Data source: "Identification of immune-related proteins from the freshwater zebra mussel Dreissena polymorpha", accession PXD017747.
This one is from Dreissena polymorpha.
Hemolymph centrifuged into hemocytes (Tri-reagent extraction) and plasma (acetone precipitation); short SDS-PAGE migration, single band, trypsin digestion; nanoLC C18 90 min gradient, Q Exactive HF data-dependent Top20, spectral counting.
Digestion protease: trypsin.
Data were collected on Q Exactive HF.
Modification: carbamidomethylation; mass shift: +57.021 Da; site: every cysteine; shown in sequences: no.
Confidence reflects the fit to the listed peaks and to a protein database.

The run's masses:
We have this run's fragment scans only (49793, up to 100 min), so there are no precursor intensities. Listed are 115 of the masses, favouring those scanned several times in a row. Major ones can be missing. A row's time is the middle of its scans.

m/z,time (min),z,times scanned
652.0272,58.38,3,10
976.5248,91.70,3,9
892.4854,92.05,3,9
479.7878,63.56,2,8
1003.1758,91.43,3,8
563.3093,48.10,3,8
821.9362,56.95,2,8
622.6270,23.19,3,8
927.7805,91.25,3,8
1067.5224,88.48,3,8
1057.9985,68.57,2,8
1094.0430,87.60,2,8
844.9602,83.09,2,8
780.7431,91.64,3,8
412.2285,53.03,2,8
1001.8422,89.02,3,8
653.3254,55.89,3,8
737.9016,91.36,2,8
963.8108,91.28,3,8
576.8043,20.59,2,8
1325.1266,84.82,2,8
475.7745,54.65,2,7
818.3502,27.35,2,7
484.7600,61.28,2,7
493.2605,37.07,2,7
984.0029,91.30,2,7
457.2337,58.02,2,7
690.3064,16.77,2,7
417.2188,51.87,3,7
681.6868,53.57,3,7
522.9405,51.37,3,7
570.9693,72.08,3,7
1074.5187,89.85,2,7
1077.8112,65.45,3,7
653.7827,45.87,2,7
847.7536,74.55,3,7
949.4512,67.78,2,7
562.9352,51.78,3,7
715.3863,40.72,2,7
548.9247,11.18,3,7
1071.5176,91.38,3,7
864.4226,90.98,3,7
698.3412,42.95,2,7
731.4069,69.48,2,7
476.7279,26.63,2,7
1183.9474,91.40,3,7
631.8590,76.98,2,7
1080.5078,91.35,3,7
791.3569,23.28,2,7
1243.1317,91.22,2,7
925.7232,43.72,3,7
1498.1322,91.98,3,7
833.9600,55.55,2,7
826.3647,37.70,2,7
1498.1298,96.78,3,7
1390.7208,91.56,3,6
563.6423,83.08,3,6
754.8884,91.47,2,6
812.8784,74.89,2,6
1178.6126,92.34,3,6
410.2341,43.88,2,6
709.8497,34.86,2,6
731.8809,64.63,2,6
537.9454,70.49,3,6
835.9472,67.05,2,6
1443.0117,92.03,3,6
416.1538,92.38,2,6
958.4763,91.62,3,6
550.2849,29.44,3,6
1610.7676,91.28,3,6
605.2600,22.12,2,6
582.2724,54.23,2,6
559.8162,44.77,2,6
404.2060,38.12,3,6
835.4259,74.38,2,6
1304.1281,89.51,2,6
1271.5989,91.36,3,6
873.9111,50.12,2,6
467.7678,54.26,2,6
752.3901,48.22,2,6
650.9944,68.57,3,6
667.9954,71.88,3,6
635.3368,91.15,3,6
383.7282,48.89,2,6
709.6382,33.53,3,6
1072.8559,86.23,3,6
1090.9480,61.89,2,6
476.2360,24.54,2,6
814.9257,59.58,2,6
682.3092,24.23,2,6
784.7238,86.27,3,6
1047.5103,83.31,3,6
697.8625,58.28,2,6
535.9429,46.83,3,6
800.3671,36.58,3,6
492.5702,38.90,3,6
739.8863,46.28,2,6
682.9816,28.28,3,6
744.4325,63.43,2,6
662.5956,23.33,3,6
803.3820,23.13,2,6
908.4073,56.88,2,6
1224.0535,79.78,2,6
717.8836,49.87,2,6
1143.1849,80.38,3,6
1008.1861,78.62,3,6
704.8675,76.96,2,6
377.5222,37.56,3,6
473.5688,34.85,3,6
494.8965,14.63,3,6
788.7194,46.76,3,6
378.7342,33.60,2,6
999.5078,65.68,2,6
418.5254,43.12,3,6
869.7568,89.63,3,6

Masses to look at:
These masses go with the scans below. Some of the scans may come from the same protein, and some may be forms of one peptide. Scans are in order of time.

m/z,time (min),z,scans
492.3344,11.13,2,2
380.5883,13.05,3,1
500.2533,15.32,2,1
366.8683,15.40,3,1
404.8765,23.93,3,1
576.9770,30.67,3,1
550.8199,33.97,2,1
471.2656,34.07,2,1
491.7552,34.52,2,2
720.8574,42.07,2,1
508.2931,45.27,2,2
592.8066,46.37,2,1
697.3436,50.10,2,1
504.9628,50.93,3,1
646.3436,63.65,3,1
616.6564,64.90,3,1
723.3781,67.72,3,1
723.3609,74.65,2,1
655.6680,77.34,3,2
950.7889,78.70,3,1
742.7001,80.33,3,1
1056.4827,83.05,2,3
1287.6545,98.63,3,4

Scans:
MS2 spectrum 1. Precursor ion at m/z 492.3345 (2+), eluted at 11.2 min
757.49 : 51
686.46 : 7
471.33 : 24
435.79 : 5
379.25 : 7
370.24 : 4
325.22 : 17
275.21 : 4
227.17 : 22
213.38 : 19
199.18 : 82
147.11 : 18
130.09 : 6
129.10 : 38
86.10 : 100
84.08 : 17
Sequence: LIASKPVKK (confidence 95%)
Source protein: Uncharacterized protein (DPMN_149689, A0A9D4FD58)
Ion assignments: 86.10 is L/I immonium | 199.18 is a(2) | 757.49 is y(7) | 129.10 is y(1)-18 | 471.33 is y(4) | 227.17 is b(2) | 147.11 is y(1) | 325.22 is int(KPV) | 84.08 is K-17 immonium | 686.46 is y(6) | 379.25 is y(7)^2+ | 130.09 is y(1)-17 | 435.79 is y(8)^2+ | 370.24 is y(7)-18^2+ | 275.21 is y(2)

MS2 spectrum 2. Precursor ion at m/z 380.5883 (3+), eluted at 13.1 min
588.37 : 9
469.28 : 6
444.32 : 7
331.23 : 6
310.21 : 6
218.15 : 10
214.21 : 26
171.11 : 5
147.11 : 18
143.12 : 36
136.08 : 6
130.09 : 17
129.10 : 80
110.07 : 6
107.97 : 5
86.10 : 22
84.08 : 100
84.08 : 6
Sequence: KDKKPVLIAK (confidence 90%)
Source protein: Translation elongation factor EF1B beta/delta subunit guanine nucleotide exchange domain-containing protein (DPMN_124029, A0A9D4GVE3)
Ion assignments: 84.08 is K-17 immonium | 129.10 is y(1)-18 | 86.10 is L/I immonium | 147.11 is y(1) | 130.09 is y(1)-17 | 218.15 is y(2) | 444.32 is y(4) | 331.23 is y(3) | 469.28 is int(DKKP)

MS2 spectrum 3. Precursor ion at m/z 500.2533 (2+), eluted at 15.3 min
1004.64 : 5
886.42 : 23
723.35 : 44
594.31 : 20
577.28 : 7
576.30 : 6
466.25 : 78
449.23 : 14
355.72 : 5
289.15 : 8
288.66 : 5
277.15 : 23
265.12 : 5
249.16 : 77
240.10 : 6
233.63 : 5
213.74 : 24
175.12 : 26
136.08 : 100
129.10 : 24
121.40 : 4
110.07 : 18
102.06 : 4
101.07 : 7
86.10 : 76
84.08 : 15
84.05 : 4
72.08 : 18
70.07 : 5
Sequence: LYEQPGHR (confidence 99%)
Source protein: C1q domain-containing protein (DPMN_143321, A0A9D4GDG1)
Ion assignments: 136.08 is Y immonium | 466.25 is y(4) | 249.16 is a(2) | 86.10 is L/I immonium | 723.35 is y(6) | 175.12 is y(1) | 277.15 is b(2) | 886.42 is y(7) | 594.31 is y(5) | 110.07 is H immonium | 449.23 is y(4)-17 | 289.15 is y(5)-17^2+ | 577.28 is y(5)-17 | 101.07 is Q immonium | 233.63 is y(4)^2+ | 70.07 is P immonium | 84.05 is E-18 immonium | 102.06 is E immonium

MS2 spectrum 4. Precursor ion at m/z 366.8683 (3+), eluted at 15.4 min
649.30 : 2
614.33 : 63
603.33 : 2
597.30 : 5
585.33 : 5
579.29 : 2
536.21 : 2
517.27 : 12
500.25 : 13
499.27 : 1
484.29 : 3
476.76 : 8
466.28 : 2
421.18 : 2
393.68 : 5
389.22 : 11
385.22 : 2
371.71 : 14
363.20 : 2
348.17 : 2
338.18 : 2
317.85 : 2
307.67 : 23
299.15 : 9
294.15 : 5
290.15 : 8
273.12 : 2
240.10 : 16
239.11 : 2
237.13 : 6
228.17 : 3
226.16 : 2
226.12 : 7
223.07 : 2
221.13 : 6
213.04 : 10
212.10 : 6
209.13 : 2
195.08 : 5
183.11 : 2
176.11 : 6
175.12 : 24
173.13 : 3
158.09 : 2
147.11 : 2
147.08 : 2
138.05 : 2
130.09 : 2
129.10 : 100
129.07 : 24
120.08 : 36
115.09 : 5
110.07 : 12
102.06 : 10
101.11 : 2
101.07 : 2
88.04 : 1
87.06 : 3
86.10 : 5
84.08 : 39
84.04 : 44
Sequence: EQVKPQVDR (confidence 98%)
Source protein: Adenosylhomocysteinase (DPMN_193102, A0A9D3Y3L3)
Ion assignments: 614.33 is y(5) | 84.04 is E-18 immonium | 84.08 is K-17 immonium | 175.12 is y(1) | 307.67 is y(5)^2+ | 240.10 is b(2)-18 | 371.71 is y(6)^2+ | 500.25 is y(4)-17 | 517.27 is y(4) | 389.22 is y(3) | 102.06 is a(1) | 299.15 is y(5)-17^2+ | 290.15 is y(2) | 476.76 is y(8)-17^2+ | 597.30 is y(5)-17 | 363.20 is y(6)-17^2+ | 101.11 is K immonium | 273.12 is y(2)-17 | 101.07 is Q immonium | 158.09 is y(1)-17 | 499.27 is y(4)-18 | 88.04 is D immonium

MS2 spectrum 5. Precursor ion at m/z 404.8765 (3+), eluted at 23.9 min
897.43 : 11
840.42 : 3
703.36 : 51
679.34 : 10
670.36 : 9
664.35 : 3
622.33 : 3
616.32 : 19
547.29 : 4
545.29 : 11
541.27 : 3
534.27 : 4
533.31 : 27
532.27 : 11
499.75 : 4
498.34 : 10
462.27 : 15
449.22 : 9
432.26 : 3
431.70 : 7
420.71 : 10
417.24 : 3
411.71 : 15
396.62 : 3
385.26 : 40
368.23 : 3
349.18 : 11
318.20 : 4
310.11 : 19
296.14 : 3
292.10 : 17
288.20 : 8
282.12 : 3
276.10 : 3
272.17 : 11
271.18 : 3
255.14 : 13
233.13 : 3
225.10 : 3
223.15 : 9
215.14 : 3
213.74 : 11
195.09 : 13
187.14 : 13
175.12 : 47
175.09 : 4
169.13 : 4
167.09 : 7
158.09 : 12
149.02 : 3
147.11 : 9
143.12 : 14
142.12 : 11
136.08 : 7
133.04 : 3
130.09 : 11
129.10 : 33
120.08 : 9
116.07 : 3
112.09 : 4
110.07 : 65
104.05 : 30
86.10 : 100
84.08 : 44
Sequence: ITTGHSACLPR (confidence 99%)
Source protein: SCP domain-containing protein (DPMN_135072, A0A9D4JFG1)
Ion assignments: 86.10 is L/I immonium | 110.07 is H immonium | 703.36 is y(6) | 175.12 is y(1) | 385.26 is y(3) | 616.32 is y(5) | 411.71 is y(7)-18^2+ | 195.09 is int(GH) | 255.14 is y(2)-17 | 187.14 is a(2) | 158.09 is y(1)-17 | 897.43 is y(8) | 272.17 is y(2) | 545.29 is y(4) | 420.71 is y(7)^2+ | 449.22 is y(8)^2+ | 167.09 is int(GH-28) | 112.09 is R-17 immonium | 499.75 is y(9)^2+ | 296.14 is int(TGH) | 282.12 is int(GHS) | 133.04 is C(cam) immonium | 225.10 is int(HS) | 215.14 is b(2) | 541.27 is y(10)-18^2+ | 840.42 is y(7) | 368.23 is y(3)-17
Likely also present: SGMALSSR (2+), giving 276.10 is b(3) | 349.18 is y(3) | 462.27 is y(4) | 533.31 is y(5) | 664.35 is y(6)

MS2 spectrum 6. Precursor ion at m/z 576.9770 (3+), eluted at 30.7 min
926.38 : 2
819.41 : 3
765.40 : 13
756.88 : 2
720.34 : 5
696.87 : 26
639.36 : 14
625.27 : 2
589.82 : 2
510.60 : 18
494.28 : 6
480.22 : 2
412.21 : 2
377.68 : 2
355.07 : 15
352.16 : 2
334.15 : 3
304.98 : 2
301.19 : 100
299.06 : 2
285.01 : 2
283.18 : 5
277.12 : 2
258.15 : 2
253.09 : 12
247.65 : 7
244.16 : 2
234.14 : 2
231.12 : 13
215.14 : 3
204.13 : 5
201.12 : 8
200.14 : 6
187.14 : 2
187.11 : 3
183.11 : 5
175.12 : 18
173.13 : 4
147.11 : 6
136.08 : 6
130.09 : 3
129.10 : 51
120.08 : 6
Sequence: AKHDVQTIVQDYRR (confidence 90%)
Source protein: C1q domain-containing protein (DPMN_143321, A0A9D4GDG1)
Ion assignments: 696.87 is y(11)^2+ | 175.12 is y(1) | 510.60 is y(12)^3+ | 639.36 is y(10)^2+ | 765.40 is y(12)^2+ | 247.65 is y(3)^2+ | 494.28 is y(3) | 136.08 is Y immonium | 200.14 is b(2) | 720.34 is y(5)-17 | 183.11 is b(2)-17 | 819.41 is y(6)-17 | 589.82 is y(9)^2+ | 352.16 is int(HDV) | 480.22 is int(HDVQ) | 756.88 is y(12)-17^2+

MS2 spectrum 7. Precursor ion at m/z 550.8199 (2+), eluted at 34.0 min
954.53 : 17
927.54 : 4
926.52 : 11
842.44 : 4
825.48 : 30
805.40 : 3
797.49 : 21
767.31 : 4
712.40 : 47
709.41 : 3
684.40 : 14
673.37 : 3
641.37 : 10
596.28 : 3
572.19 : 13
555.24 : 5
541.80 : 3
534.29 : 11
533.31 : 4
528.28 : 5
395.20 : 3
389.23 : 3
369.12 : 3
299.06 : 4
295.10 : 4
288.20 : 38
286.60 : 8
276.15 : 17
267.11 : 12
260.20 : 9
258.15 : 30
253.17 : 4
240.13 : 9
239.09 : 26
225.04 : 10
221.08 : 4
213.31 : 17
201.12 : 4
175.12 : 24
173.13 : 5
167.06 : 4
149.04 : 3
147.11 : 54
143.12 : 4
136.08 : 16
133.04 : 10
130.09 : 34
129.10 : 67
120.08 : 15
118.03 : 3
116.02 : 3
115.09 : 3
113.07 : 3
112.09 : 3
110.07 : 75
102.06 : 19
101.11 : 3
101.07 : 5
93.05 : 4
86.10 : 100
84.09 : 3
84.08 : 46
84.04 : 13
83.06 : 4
Sequence: LREELAIEK (confidence 80%)
Source protein: Proline iminopeptidase (DPMN_057837, A0A9D4HFD0), if the peptide is right
Ion assignments: 86.10 is L/I immonium | 129.10 is y(1)-18 | 147.11 is y(1) | 712.40 is b(6) | 84.08 is K-17 immonium | 130.09 is y(1)-17 | 258.15 is y(2)-18 | 825.48 is b(7) | 797.49 is a(7) | 102.06 is E immonium | 276.15 is y(2) | 954.53 is b(8) | 684.40 is a(6) | 84.04 is E-18 immonium | 641.37 is b(5) | 528.28 is b(4) | 253.17 is b(2)-17 | 389.23 is y(3) | 101.11 is K immonium | 112.09 is R-17 immonium

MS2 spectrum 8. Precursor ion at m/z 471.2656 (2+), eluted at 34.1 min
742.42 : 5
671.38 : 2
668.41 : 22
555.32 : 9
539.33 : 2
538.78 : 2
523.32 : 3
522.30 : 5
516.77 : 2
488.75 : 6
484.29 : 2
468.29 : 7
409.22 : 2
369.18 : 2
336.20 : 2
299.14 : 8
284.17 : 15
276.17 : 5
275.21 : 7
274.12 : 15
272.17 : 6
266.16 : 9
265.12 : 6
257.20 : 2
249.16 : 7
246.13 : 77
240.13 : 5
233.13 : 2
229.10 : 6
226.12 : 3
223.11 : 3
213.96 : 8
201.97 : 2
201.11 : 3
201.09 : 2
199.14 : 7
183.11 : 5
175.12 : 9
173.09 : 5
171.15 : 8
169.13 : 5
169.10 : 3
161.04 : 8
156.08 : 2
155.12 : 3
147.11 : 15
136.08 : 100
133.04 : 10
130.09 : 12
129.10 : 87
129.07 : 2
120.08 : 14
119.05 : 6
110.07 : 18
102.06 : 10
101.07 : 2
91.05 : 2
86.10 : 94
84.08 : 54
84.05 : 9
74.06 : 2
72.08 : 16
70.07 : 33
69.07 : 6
Sequence: CIIASLHK (confidence 98%)
Source protein: 3'(2'),5'-bisphosphate nucleotidase 1 (DPMN_095402, A0A9D4L9D6)
Ion assignments: 86.10 is L/I immonium | 129.10 is y(1)-18 | 246.13 is a(2) | 84.08 is K-17 immonium | 668.41 is y(6) | 110.07 is H immonium | 147.11 is y(1) | 284.17 is y(2) | 274.12 is b(2) | 130.09 is y(1)-17 | 133.04 is a(1) | 555.32 is y(5) | 266.16 is y(2)-18 | 484.29 is y(4) | 409.22 is int(ASLH)

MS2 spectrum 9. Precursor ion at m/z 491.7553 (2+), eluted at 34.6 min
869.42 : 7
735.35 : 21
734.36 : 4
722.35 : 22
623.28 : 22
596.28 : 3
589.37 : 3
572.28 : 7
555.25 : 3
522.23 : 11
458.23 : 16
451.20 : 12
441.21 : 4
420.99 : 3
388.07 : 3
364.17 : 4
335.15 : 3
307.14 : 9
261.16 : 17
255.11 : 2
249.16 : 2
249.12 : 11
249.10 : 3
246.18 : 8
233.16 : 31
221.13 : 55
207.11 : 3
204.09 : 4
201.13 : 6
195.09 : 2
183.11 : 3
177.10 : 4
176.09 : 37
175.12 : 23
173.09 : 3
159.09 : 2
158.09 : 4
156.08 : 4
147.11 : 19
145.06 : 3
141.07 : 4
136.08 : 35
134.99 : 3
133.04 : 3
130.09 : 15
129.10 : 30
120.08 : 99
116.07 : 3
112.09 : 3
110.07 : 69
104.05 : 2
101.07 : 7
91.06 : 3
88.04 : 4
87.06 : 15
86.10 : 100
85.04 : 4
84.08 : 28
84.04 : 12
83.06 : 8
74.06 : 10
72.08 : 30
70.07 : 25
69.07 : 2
Sequence: IFVTASGCK (confidence 99%)
Source protein: Adenosylhomocysteinase (DPMN_193102, A0A9D3Y3L3)
Ion assignments: 86.10 is L/I immonium | 120.08 is F immonium | 233.16 is a(2) | 72.08 is V immonium | 129.10 is y(1)-18 | 84.08 is K-17 immonium | 722.35 is y(7) | 623.28 is y(6) | 147.11 is y(1) | 261.16 is b(2) | 130.09 is y(1)-17 | 451.20 is y(4) | 522.23 is y(5) | 74.06 is T immonium | 307.14 is y(2) | 869.42 is y(8) | 201.13 is int(VT) | 364.17 is y(3) | 183.11 is int(VT-18) | 145.06 is int(SG) | 133.04 is C(cam) immonium | 173.09 is int(TA)

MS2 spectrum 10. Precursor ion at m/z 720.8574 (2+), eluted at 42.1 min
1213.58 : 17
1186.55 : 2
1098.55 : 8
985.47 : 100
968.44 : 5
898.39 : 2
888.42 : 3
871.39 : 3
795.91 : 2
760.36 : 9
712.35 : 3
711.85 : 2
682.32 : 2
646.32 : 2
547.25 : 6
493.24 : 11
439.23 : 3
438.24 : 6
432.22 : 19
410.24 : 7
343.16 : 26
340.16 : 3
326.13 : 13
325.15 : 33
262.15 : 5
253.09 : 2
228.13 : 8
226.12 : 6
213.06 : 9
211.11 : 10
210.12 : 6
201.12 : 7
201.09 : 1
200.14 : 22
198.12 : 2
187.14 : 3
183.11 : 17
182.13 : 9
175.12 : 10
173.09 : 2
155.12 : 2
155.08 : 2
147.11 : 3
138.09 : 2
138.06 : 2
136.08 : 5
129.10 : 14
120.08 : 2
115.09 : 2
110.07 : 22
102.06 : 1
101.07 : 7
Sequence: QVDIPQNVDQER (confidence 99%)
Source protein: SHSP domain-containing protein (DPMN_007994, A0A9D4RWX0)
Ion assignments: 985.47 is y(8) | 325.15 is b(3)-18 | 343.16 is b(3) | 200.14 is a(2) | 432.22 is y(3) | 1213.58 is y(10) | 326.13 is b(3)-17 | 493.24 is y(8)^2+ | 175.12 is y(1) | 211.11 is b(2)-17 | 760.36 is y(6) | 1098.55 is y(9) | 228.13 is b(2) | 101.07 is a(1) | 438.24 is b(4)-18 | 547.25 is y(4) | 210.12 is b(2)-18 | 226.12 is int(PQ) | 968.44 is y(8)-17 | 340.16 is int(PQN) | 888.42 is y(7) | 871.39 is y(7)-17 | 712.35 is precursor-17^2+ | 439.23 is int(PQNV) | 646.32 is y(5) | 711.85 is precursor-18^2+ | 198.12 is int(PQ-28) | 682.32 is int(PQNVDQ) | 102.06 is E immonium

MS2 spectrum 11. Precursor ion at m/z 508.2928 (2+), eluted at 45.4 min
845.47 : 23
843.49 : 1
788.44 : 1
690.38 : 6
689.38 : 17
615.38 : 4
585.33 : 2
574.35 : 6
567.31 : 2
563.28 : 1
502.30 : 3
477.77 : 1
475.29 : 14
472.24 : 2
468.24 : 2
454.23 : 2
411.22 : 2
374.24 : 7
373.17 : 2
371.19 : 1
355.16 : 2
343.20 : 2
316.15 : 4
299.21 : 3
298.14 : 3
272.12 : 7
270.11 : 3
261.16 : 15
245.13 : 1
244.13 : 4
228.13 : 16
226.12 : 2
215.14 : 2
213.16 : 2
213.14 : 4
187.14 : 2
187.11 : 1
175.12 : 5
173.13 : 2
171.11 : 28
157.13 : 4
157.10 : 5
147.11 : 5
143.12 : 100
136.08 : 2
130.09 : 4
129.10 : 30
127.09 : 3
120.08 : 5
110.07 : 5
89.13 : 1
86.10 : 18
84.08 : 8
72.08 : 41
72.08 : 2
Sequence: AVGVDVTLNK (confidence 99%)
Source protein: Uncharacterized protein (DPMN_105043, A0A9D4HAV9)
Ion assignments: 143.12 is a(2) | 72.08 is V immonium | 129.10 is y(1)-18 | 171.11 is b(2) | 845.47 is y(8) | 86.10 is L/I immonium | 689.38 is y(6) | 228.13 is b(3) | 261.16 is y(2) | 475.29 is y(4) | 84.08 is K-17 immonium | 272.12 is int(GVD) | 374.24 is y(3) | 574.35 is y(5) | 147.11 is y(1) | 157.10 is int(VG) | 244.13 is y(2)-17 | 316.15 is int(DVT) | 130.09 is y(1)-17 | 298.14 is int(DVT-18) | 187.14 is int(TL-28) | 215.14 is int(TL) | 788.44 is y(7) | 371.19 is int(VGVD)

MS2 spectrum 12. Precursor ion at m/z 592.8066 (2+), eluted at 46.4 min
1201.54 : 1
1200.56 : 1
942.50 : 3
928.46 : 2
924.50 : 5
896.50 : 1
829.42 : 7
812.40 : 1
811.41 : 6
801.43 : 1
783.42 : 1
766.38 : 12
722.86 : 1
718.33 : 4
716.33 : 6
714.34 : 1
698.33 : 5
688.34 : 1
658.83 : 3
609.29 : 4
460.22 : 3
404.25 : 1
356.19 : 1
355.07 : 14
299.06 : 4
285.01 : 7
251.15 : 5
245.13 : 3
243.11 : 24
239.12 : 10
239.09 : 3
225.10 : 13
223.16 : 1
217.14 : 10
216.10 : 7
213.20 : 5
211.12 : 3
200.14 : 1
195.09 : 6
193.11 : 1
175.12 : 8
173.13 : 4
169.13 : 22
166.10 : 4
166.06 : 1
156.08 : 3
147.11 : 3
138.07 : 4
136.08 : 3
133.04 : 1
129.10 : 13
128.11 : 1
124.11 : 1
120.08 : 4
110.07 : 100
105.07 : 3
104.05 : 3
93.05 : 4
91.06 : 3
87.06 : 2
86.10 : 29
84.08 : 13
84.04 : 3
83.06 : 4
Sequence: HTSFSGVLIHS (confidence 90%)
Source protein: C1q domain-containing protein (DPMN_143321, A0A9D4GDG1)
Ion assignments: 110.07 is H immonium | 86.10 is L/I immonium | 243.11 is y(2) | 225.10 is y(2)-18 | 239.12 is b(2) | 829.42 is b(8) | 716.33 is b(7) | 811.41 is b(8)-18 | 698.33 is b(7)-18 | 251.15 is int(IH) | 924.50 is b(9)-18 | 120.08 is F immonium | 211.12 is a(2) | 942.50 is b(9) | 223.16 is int(IH-28) | 801.43 is a(8) | 356.19 is y(3) | 688.34 is a(7)

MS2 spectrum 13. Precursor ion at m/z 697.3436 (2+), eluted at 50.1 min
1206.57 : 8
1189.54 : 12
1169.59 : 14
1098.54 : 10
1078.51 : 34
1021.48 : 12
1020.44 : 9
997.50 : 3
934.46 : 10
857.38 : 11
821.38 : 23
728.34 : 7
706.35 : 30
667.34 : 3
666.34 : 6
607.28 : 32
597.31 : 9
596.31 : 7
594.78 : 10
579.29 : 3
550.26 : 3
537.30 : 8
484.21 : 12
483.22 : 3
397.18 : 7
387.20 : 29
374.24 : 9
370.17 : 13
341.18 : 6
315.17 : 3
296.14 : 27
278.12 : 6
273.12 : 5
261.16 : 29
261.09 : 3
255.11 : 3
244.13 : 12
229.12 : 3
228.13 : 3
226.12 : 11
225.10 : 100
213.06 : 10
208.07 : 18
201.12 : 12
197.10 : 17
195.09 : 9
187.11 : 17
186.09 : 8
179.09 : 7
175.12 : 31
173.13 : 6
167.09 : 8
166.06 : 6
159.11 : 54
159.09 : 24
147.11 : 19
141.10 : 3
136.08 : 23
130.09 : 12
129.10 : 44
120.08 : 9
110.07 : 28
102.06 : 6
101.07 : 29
Sequence: SHATSLMEYINK (confidence 99%)
Source protein: Ferritin (DPMN_167929, A0A9D4IZ26)
Ion assignments: 225.10 is b(2) | 129.10 is y(1)-18 | 261.16 is y(2) | 110.07 is H immonium | 296.14 is b(3) | 136.08 is Y immonium | 147.11 is y(1) | 197.10 is a(2) | 1169.59 is y(10) | 484.21 is b(5) | 244.13 is y(2)-17 | 130.09 is y(1)-17 | 201.12 is int(SL) | 857.38 is b(8) | 1098.54 is y(9) | 597.31 is b(6) | 374.24 is y(3) | 1020.44 is b(9) | 537.30 is y(4) | 728.34 is b(7) | 397.18 is b(4) | 102.06 is E immonium | 278.12 is b(3)-18 | 173.13 is int(SL-28) | 666.34 is y(5) | 228.13 is int(IN) | 997.50 is y(8) | 579.29 is b(6)-18 | 261.09 is int(ME)
Likely also present: SVQGSLDVGYPDR (2+), giving 175.12 is y(1) | 187.11 is b(2) | 315.17 is b(3) | 387.20 is y(3) | 550.26 is y(4) | 607.28 is y(5) | 706.35 is y(6) | 821.38 is y(7) | 934.46 is y(8) | 1078.51 is y(10) | 1206.57 is y(11)

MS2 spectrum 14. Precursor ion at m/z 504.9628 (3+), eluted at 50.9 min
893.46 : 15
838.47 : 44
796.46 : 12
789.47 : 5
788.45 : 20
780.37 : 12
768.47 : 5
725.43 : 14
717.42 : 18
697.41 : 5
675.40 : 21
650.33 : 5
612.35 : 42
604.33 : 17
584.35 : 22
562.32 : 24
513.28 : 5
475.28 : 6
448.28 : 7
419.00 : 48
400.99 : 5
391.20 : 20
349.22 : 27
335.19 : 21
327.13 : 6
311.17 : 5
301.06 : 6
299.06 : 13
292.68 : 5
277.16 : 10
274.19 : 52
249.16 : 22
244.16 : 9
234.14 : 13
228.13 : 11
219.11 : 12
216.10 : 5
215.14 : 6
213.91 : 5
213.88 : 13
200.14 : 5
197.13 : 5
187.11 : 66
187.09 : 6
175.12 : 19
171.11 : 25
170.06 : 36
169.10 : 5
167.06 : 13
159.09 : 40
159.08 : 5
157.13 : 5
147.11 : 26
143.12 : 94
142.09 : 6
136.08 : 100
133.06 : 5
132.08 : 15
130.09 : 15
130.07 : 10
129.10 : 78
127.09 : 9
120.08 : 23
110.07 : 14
Sequence: VLRNELALENTLK (confidence 80%); VIRNELALENTLK (confidence 10%)
Source protein: C1q domain-containing protein (DPMN_143321, A0A9D4GDG1)
Ion assignments for the first candidate: 129.10 is y(1)-18 | 612.35 is b(5) | 147.11 is y(1) | 584.35 is a(5) | 788.45 is y(7) | 717.42 is y(6) | 604.33 is y(5) | 130.09 is y(1)-17 | 725.43 is b(6) | 796.46 is b(7) | 475.28 is y(4) | 768.47 is a(7)

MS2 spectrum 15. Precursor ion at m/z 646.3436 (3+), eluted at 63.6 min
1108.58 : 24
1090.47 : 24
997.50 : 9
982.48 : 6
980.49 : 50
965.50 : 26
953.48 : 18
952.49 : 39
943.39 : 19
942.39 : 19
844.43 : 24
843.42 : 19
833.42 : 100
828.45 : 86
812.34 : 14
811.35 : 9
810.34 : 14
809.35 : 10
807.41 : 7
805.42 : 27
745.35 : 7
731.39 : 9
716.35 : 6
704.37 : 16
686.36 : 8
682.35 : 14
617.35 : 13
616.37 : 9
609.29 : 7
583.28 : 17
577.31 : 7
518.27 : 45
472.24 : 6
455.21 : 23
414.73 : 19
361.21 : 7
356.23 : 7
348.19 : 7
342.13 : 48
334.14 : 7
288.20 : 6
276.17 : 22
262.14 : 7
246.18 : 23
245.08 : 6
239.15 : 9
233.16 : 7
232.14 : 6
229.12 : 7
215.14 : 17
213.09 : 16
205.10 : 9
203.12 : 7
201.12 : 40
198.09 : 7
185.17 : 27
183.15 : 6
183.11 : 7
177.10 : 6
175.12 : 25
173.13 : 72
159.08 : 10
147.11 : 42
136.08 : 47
Sequence: VRFDVSEFKPDEIQVK via the M+1 peak (confidence 99%)
Source protein: SHSP domain-containing protein (DPMN_007994, A0A9D4RWX0)
Ion assignments: 833.42 is b(7) | 828.45 is y(7) | 980.49 is b(8) | 342.13 is int(PDE) | 518.27 is b(4) | 147.11 is y(1) | 952.49 is a(8) | 805.42 is a(7) | 1108.58 is b(9) | 246.18 is y(2) | 455.21 is int(PDEI) | 414.73 is y(7)^2+ | 704.37 is b(6) | 239.15 is b(2)-17 | 616.37 is y(5) | 731.39 is y(6) | 686.36 is b(6)-18 | 356.23 is y(3)-18 | 716.35 is b(12)-18^2+

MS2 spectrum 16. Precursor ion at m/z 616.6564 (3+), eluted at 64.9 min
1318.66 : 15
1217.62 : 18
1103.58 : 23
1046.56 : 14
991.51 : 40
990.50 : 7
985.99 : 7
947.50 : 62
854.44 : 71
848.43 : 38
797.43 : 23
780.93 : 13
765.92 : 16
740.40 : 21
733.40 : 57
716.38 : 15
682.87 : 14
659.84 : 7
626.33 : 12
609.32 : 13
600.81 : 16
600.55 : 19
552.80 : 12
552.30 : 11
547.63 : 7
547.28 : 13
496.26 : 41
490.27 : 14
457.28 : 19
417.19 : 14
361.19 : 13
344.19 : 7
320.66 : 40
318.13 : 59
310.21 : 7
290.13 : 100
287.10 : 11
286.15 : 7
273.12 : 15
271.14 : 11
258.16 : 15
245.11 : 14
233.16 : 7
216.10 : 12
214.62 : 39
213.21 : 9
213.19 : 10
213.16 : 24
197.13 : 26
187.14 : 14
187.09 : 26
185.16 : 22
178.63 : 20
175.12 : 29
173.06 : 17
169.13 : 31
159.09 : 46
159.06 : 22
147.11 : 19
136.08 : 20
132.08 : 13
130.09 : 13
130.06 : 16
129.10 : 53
Sequence: DGNPVIFLHGGPGGGISPR via the M+1 peak (confidence 99%)
Source protein: Proline iminopeptidase (DPMN_057837, A0A9D4HFD0)
Ion assignments: 854.44 is y(10) | 496.26 is y(11)^2+ | 991.51 is y(11) | 175.12 is y(1) | 797.43 is y(9) | 740.40 is y(8) | 457.28 is int(PVIF) | 173.06 is b(2) | 1318.66 is b(14) | 682.87 is y(14)^2+ | 780.93 is y(16)^2+ | 626.33 is y(13)^2+ | 552.80 is y(12)^2+ | 287.10 is b(3) | 310.21 is int(PVI)

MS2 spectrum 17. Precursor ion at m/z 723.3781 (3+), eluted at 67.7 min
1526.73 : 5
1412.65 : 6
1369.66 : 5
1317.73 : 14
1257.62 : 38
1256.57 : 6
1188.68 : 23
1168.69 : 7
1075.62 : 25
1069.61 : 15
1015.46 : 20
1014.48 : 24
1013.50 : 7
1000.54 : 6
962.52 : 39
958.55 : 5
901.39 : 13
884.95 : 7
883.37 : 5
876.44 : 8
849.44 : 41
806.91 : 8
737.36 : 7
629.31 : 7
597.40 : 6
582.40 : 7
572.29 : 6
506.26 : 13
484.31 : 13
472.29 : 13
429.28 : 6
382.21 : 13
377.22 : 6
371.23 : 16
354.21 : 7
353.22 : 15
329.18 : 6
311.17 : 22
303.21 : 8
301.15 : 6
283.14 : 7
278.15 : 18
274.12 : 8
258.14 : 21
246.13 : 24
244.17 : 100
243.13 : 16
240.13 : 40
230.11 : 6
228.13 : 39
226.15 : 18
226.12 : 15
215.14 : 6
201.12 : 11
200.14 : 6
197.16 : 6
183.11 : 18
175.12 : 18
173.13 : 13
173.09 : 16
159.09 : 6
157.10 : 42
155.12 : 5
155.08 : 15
Sequence: GVATAGVINQPFHNFEEIPK (confidence 90%)
Source protein: 3'(2'),5'-bisphosphate nucleotidase 1 (DPMN_095402, A0A9D4L9D6)
Ion assignments: 244.17 is y(2) | 157.10 is b(2) | 228.13 is b(3) | 1257.62 is y(10) | 311.17 is b(4)-18 | 226.15 is y(2)-18 | 382.21 is b(5)-18 | 876.44 is y(7) | 806.91 is y(13)^2+ | 884.95 is y(15)^2+ | 1013.50 is y(8) | 329.18 is b(4) | 301.15 is int(ATAG) | 200.14 is a(3) | 230.11 is int(TAG)

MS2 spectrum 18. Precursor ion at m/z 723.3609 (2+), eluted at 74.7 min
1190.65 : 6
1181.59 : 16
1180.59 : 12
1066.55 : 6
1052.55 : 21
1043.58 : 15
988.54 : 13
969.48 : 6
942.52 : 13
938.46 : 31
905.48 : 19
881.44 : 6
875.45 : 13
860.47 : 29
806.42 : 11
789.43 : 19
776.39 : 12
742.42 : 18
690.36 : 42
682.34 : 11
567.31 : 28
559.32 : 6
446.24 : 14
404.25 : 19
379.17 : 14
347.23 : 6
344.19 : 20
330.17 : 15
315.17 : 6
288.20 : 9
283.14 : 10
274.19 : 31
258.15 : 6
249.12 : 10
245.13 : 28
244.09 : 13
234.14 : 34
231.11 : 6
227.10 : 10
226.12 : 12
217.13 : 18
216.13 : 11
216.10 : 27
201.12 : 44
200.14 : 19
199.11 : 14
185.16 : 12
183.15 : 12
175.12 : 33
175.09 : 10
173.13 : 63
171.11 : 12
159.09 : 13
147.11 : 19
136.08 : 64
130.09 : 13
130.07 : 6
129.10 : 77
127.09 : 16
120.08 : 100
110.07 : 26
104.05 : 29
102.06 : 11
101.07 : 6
Sequence: SLEFYTNVLGM[Oxidation]R (confidence 95%)
Source protein: lactoylglutathione lyase (DPMN_102025, A0A9D4RA83)
Ion assignments: 120.08 is F immonium | 136.08 is Y immonium | 173.13 is a(2) | 201.12 is b(2) | 175.12 is y(1) | 104.05 is M immonium | 1052.55 is y(9)-64 | 905.48 is y(8)-64 | 742.42 is y(7)-64 | 1181.59 is y(10)-64 | 330.17 is b(3) | 379.17 is y(3) | 806.42 is y(7) | 102.06 is E immonium | 969.48 is y(8)

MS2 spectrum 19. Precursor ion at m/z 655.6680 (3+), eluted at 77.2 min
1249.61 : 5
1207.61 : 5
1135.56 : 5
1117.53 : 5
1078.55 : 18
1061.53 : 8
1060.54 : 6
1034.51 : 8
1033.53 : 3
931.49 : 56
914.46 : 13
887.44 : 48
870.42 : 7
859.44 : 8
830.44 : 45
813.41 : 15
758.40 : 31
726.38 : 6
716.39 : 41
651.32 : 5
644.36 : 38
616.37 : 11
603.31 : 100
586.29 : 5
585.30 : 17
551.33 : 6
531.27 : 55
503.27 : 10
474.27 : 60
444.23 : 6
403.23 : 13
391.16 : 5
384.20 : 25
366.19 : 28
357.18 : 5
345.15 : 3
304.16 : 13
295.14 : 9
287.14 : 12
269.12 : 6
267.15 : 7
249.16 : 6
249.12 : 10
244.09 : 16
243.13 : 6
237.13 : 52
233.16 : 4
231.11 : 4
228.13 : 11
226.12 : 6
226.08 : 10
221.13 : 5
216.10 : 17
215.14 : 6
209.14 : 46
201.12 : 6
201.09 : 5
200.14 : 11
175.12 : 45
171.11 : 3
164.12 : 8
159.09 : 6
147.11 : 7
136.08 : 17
Sequence: HVFFINEFTNIEAVER (confidence 99%)
Source protein: Uncharacterized protein (DPMN_149689, A0A9D4FD58)
Ion assignments: 603.31 is y(5) | 474.27 is y(4) | 931.49 is y(8) | 531.27 is b(4) | 237.13 is b(2) | 887.44 is b(7) | 209.14 is a(2) | 830.44 is y(7) | 175.12 is y(1) | 716.39 is y(6) | 644.36 is b(5) | 758.40 is b(6) | 366.19 is b(3)-18 | 384.20 is b(3) | 1078.55 is y(9) | 216.10 is int(TN) | 585.30 is y(5)-18 | 244.09 is int(NE) | 813.41 is y(7)-17 | 304.16 is y(2) | 403.23 is y(3) | 914.46 is y(15)^2+ | 287.14 is y(2)-17 | 200.14 is int(IN-28) | 228.13 is int(IN) | 226.08 is int(NE-18) | 503.27 is a(4) | 249.12 is int(FT) | 295.14 is int(FF) | 859.44 is a(7) | 1061.53 is y(9)-17 | 1034.51 is b(8) | 267.15 is int(FF-28) | 870.42 is b(7)-17 | 243.13 is int(IE) | 1060.54 is y(9)-18 | 444.23 is b(7)^2+ | 215.14 is int(IE-28) | 357.18 is int(INE) | 1207.61 is y(10) | 1249.61 is b(10) | 201.09 is int(EA) | 1135.56 is b(9) | 391.16 is int(NEF) | 221.13 is int(FT-28) | 231.11 is int(FT-18) | 171.11 is int(AV)

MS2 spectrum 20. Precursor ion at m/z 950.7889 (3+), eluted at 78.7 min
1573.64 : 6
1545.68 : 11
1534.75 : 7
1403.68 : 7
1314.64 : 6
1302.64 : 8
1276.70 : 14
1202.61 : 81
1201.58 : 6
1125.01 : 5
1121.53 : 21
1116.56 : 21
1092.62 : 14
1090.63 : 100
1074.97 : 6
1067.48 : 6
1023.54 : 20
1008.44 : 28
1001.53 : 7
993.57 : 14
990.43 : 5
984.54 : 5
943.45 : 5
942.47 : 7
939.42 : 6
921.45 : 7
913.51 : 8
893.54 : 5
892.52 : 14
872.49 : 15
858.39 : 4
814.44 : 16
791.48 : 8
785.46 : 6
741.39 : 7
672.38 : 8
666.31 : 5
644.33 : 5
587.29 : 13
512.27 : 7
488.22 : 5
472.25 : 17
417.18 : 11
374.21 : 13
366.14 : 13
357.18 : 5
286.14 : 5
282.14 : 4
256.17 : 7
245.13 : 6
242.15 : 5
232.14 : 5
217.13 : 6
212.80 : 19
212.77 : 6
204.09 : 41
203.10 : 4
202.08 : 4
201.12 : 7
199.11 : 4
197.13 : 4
Sequence: RDVTPTASNMQLMTWDESLANIAQR via the M+2 peak (confidence 70%); RDVTPTASN[Deamidated]MQLMTWDESLANIAQR via the M+1 peak (confidence 15%); RDVTPTASNMQ[Deamidated]LMTWDESLANIAQR via the M+1 peak (confidence 5%)
Source protein: SCP domain-containing protein (DPMN_135072, A0A9D4JFG1)
Ion assignments for the first candidate: 1116.56 is y(10) | 472.25 is b(4) | 872.49 is y(8) | 374.21 is y(3) | 1302.64 is y(11) | 672.38 is y(6) | 1534.75 is y(13) | 1001.53 is y(9) | 942.47 is b(9) | 741.39 is b(7) | 1403.68 is y(12) | 785.46 is y(7) | 1201.58 is b(11) | 1314.64 is b(12) | 858.39 is b(15)-17^2+

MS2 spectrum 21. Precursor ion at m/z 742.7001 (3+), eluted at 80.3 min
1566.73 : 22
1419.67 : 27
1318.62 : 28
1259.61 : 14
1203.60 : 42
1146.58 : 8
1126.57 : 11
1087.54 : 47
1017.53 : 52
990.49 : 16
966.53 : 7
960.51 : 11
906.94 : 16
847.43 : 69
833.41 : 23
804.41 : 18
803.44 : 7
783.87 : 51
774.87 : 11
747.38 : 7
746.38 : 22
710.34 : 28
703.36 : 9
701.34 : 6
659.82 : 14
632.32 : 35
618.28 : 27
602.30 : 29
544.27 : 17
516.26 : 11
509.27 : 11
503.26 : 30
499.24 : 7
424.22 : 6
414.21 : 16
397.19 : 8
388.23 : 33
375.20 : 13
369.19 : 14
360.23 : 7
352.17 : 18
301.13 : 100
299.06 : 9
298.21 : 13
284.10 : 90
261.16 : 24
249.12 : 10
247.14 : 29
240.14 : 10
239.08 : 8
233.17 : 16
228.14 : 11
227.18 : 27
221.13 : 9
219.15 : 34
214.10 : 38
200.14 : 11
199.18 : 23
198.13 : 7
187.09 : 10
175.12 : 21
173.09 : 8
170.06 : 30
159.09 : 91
Sequence: WNIFVFTDGEGITKDDNVR (confidence 99%)
Source protein: Uncharacterized protein (DPMN_149689, A0A9D4FD58)
Ion assignments: 301.13 is b(2) | 159.09 is W immonium | 284.10 is b(2)-17 | 847.43 is y(7) | 1017.53 is y(9) | 783.87 is y(14)^2+ | 1203.60 is y(11) | 219.15 is int(FV-28) | 388.23 is y(3) | 503.26 is y(4) | 602.30 is y(11)^2+ | 247.14 is int(FV) | 1318.62 is y(12) | 710.34 is y(13)^2+ | 1419.67 is y(13) | 618.28 is y(5) | 261.16 is int(IF) | 833.41 is y(15)^2+ | 746.38 is y(6) | 1566.73 is y(14) | 175.12 is y(1) | 414.21 is b(3) | 233.17 is int(IF-28) | 906.94 is y(16)^2+ | 659.82 is y(12)^2+ | 375.20 is int(NIF) | 774.87 is y(14)-18^2+ | 200.14 is int(NI-28) | 228.14 is int(NI) | 509.27 is y(9)^2+ | 960.51 is y(8) | 249.12 is int(FT) | 221.13 is int(FT-28) | 397.19 is b(3)-17 | 1146.58 is y(10) | 360.23 is int(IFV) | 701.34 is y(13)-18^2+ | 424.22 is y(7)^2+

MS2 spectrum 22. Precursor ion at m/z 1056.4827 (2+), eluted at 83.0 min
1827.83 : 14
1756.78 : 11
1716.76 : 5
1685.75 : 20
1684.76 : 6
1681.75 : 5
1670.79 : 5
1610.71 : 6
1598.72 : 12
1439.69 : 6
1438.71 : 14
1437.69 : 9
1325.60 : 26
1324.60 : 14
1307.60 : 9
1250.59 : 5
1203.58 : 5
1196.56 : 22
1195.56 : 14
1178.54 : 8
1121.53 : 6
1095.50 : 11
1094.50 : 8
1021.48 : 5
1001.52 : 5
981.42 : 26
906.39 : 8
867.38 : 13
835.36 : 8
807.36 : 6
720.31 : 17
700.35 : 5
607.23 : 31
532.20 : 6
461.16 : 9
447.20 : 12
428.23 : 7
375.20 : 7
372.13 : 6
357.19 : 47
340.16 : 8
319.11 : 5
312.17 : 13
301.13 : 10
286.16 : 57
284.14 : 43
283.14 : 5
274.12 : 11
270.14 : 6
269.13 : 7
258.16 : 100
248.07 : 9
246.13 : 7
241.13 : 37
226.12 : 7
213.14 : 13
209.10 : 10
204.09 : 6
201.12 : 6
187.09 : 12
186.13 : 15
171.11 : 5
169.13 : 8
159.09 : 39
Sequence: WVAASCIETINFLCYHAG (confidence 75%)
Ion assignments: 258.16 is a(2) | 286.16 is b(2) | 357.19 is b(3) | 284.14 is y(3) | 159.09 is W immonium | 607.23 is y(5) | 981.42 is y(8) | 720.31 is y(6) | 1324.60 is y(11) | 1195.56 is y(10) | 867.38 is y(7) | 447.20 is y(4) | 1095.50 is y(9) iso1 | 274.12 is int(CI) | 301.13 is int(YH) | 209.10 is int(HA) | 248.07 is int(SC) | 1437.69 is y(12) | 461.16 is int(CYH) | 1178.54 is y(10)-17 | 1094.50 is y(9) | 246.13 is int(CI-28) | 375.20 is int(INF) | 428.23 is b(4) | 1684.76 is y(14) | 532.20 is int(CYHA) | 319.11 is int(ASC) | 171.11 is int(VA)

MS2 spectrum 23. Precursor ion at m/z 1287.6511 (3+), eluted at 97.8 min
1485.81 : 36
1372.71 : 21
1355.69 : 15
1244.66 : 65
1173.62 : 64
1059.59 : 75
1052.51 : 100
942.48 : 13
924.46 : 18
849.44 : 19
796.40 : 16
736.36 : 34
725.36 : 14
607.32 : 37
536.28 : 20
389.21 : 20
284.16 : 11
Sequence: no peptide assigned

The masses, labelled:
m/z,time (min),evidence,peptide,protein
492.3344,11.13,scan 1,LIASKPVKK,Uncharacterized protein (A0A9D4FD58)
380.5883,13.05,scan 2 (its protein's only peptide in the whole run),KDKKPVLIAK,Translation elongation factor EF1B beta/delta subunit guanine nucleotide exchange domain-containing protein (A0A9D4GVE3) (rests on one peptide)
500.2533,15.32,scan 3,LYEQPGHR,C1q domain-containing protein (A0A9D4GDG1)
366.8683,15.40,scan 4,EQVKPQVDR,Adenosylhomocysteinase (A0A9D3Y3L3)
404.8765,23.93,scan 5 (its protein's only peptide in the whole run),ITTGHSACLPR,SCP domain-containing protein (A0A9D4JFG1) (rests on one peptide)
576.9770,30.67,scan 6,AKHDVQTIVQDYRR,C1q domain-containing protein (A0A9D4GDG1)
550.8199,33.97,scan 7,LREELAIEK (uncertain),"Proline iminopeptidase (A0A9D4HFD0), if the peptide is right"
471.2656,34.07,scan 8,CIIASLHK,"3'(2'),5'-bisphosphate nucleotidase 1 (A0A9D4L9D6)"
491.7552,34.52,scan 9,IFVTASGCK,Adenosylhomocysteinase (A0A9D3Y3L3)
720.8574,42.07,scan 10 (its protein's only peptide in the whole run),QVDIPQNVDQER,SHSP domain-containing protein (A0A9D4RWX0) (rests on one peptide)
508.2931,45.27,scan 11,AVGVDVTLNK,Uncharacterized protein (A0A9D4HAV9)
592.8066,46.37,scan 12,HTSFSGVLIHS,C1q domain-containing protein (A0A9D4GDG1)
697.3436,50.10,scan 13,SHATSLMEYINK,Ferritin (A0A9D4IZ26)
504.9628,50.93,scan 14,VLRNELALENTLK (I or L uncertain),C1q domain-containing protein (A0A9D4GDG1)
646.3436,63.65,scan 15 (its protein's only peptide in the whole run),VRFDVSEFKPDEIQVK via the M+1 peak,SHSP domain-containing protein (A0A9D4RWX0) (rests on one peptide)
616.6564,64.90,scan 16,DGNPVIFLHGGPGGGISPR via the M+1 peak,Proline iminopeptidase (A0A9D4HFD0)
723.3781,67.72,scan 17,GVATAGVINQPFHNFEEIPK,"3'(2'),5'-bisphosphate nucleotidase 1 (A0A9D4L9D6)"
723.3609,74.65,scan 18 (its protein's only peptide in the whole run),SLEFYTNVLGM[Oxidation]R,lactoylglutathione lyase (A0A9D4RA83) (rests on one peptide)
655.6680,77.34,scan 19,HVFFINEFTNIEAVER,Uncharacterized protein (A0A9D4FD58)
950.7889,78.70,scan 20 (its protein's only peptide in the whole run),RDVTPTASNMQLMTWDESLANIAQR via the M+2 peak (uncertain),SCP domain-containing protein (A0A9D4JFG1) (rests on one peptide)
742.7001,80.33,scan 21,WNIFVFTDGEGITKDDNVR,Uncharacterized protein (A0A9D4FD58)
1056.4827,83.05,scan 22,WVAASCIETINFLCYHAG (uncertain),-
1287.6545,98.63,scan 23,unassigned,-

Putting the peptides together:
- Scans 1, 19 and 21: 3 peptides of Uncharacterized protein (DPMN_149689, A0A9D4FD58). These scans cover residues 262-286 and 434-452 of its 532 residues.
- Scans 3, 6, 12 and 14: 4 peptides of C1q domain-containing protein (DPMN_143321, A0A9D4GDG1). These scans cover residues 41-53, 83-96 and 225-243 of its 243 residues.
- Scans 4 and 9: 2 peptides of Adenosylhomocysteinase (DPMN_193102, A0A9D3Y3L3). These scans cover residues 272-280 and 320-328 of its 433 residues.
- Scans 5 and 20: 2 peptides of SCP domain-containing protein (DPMN_135072, A0A9D4JFG1). These scans cover residues 71-81 and 103-127 of its 327 residues.
- Scans 8 and 17: 2 peptides of 3'(2'),5'-bisphosphate nucleotidase 1 (DPMN_095402, A0A9D4L9D6). These scans cover residues 59-66 and 146-165 of its 372 residues.
- Scans 10 and 15: 2 peptides of SHSP domain-containing protein (DPMN_007994, A0A9D4RWX0). These scans cover residues 89-104 and 132-143 of its 325 residues.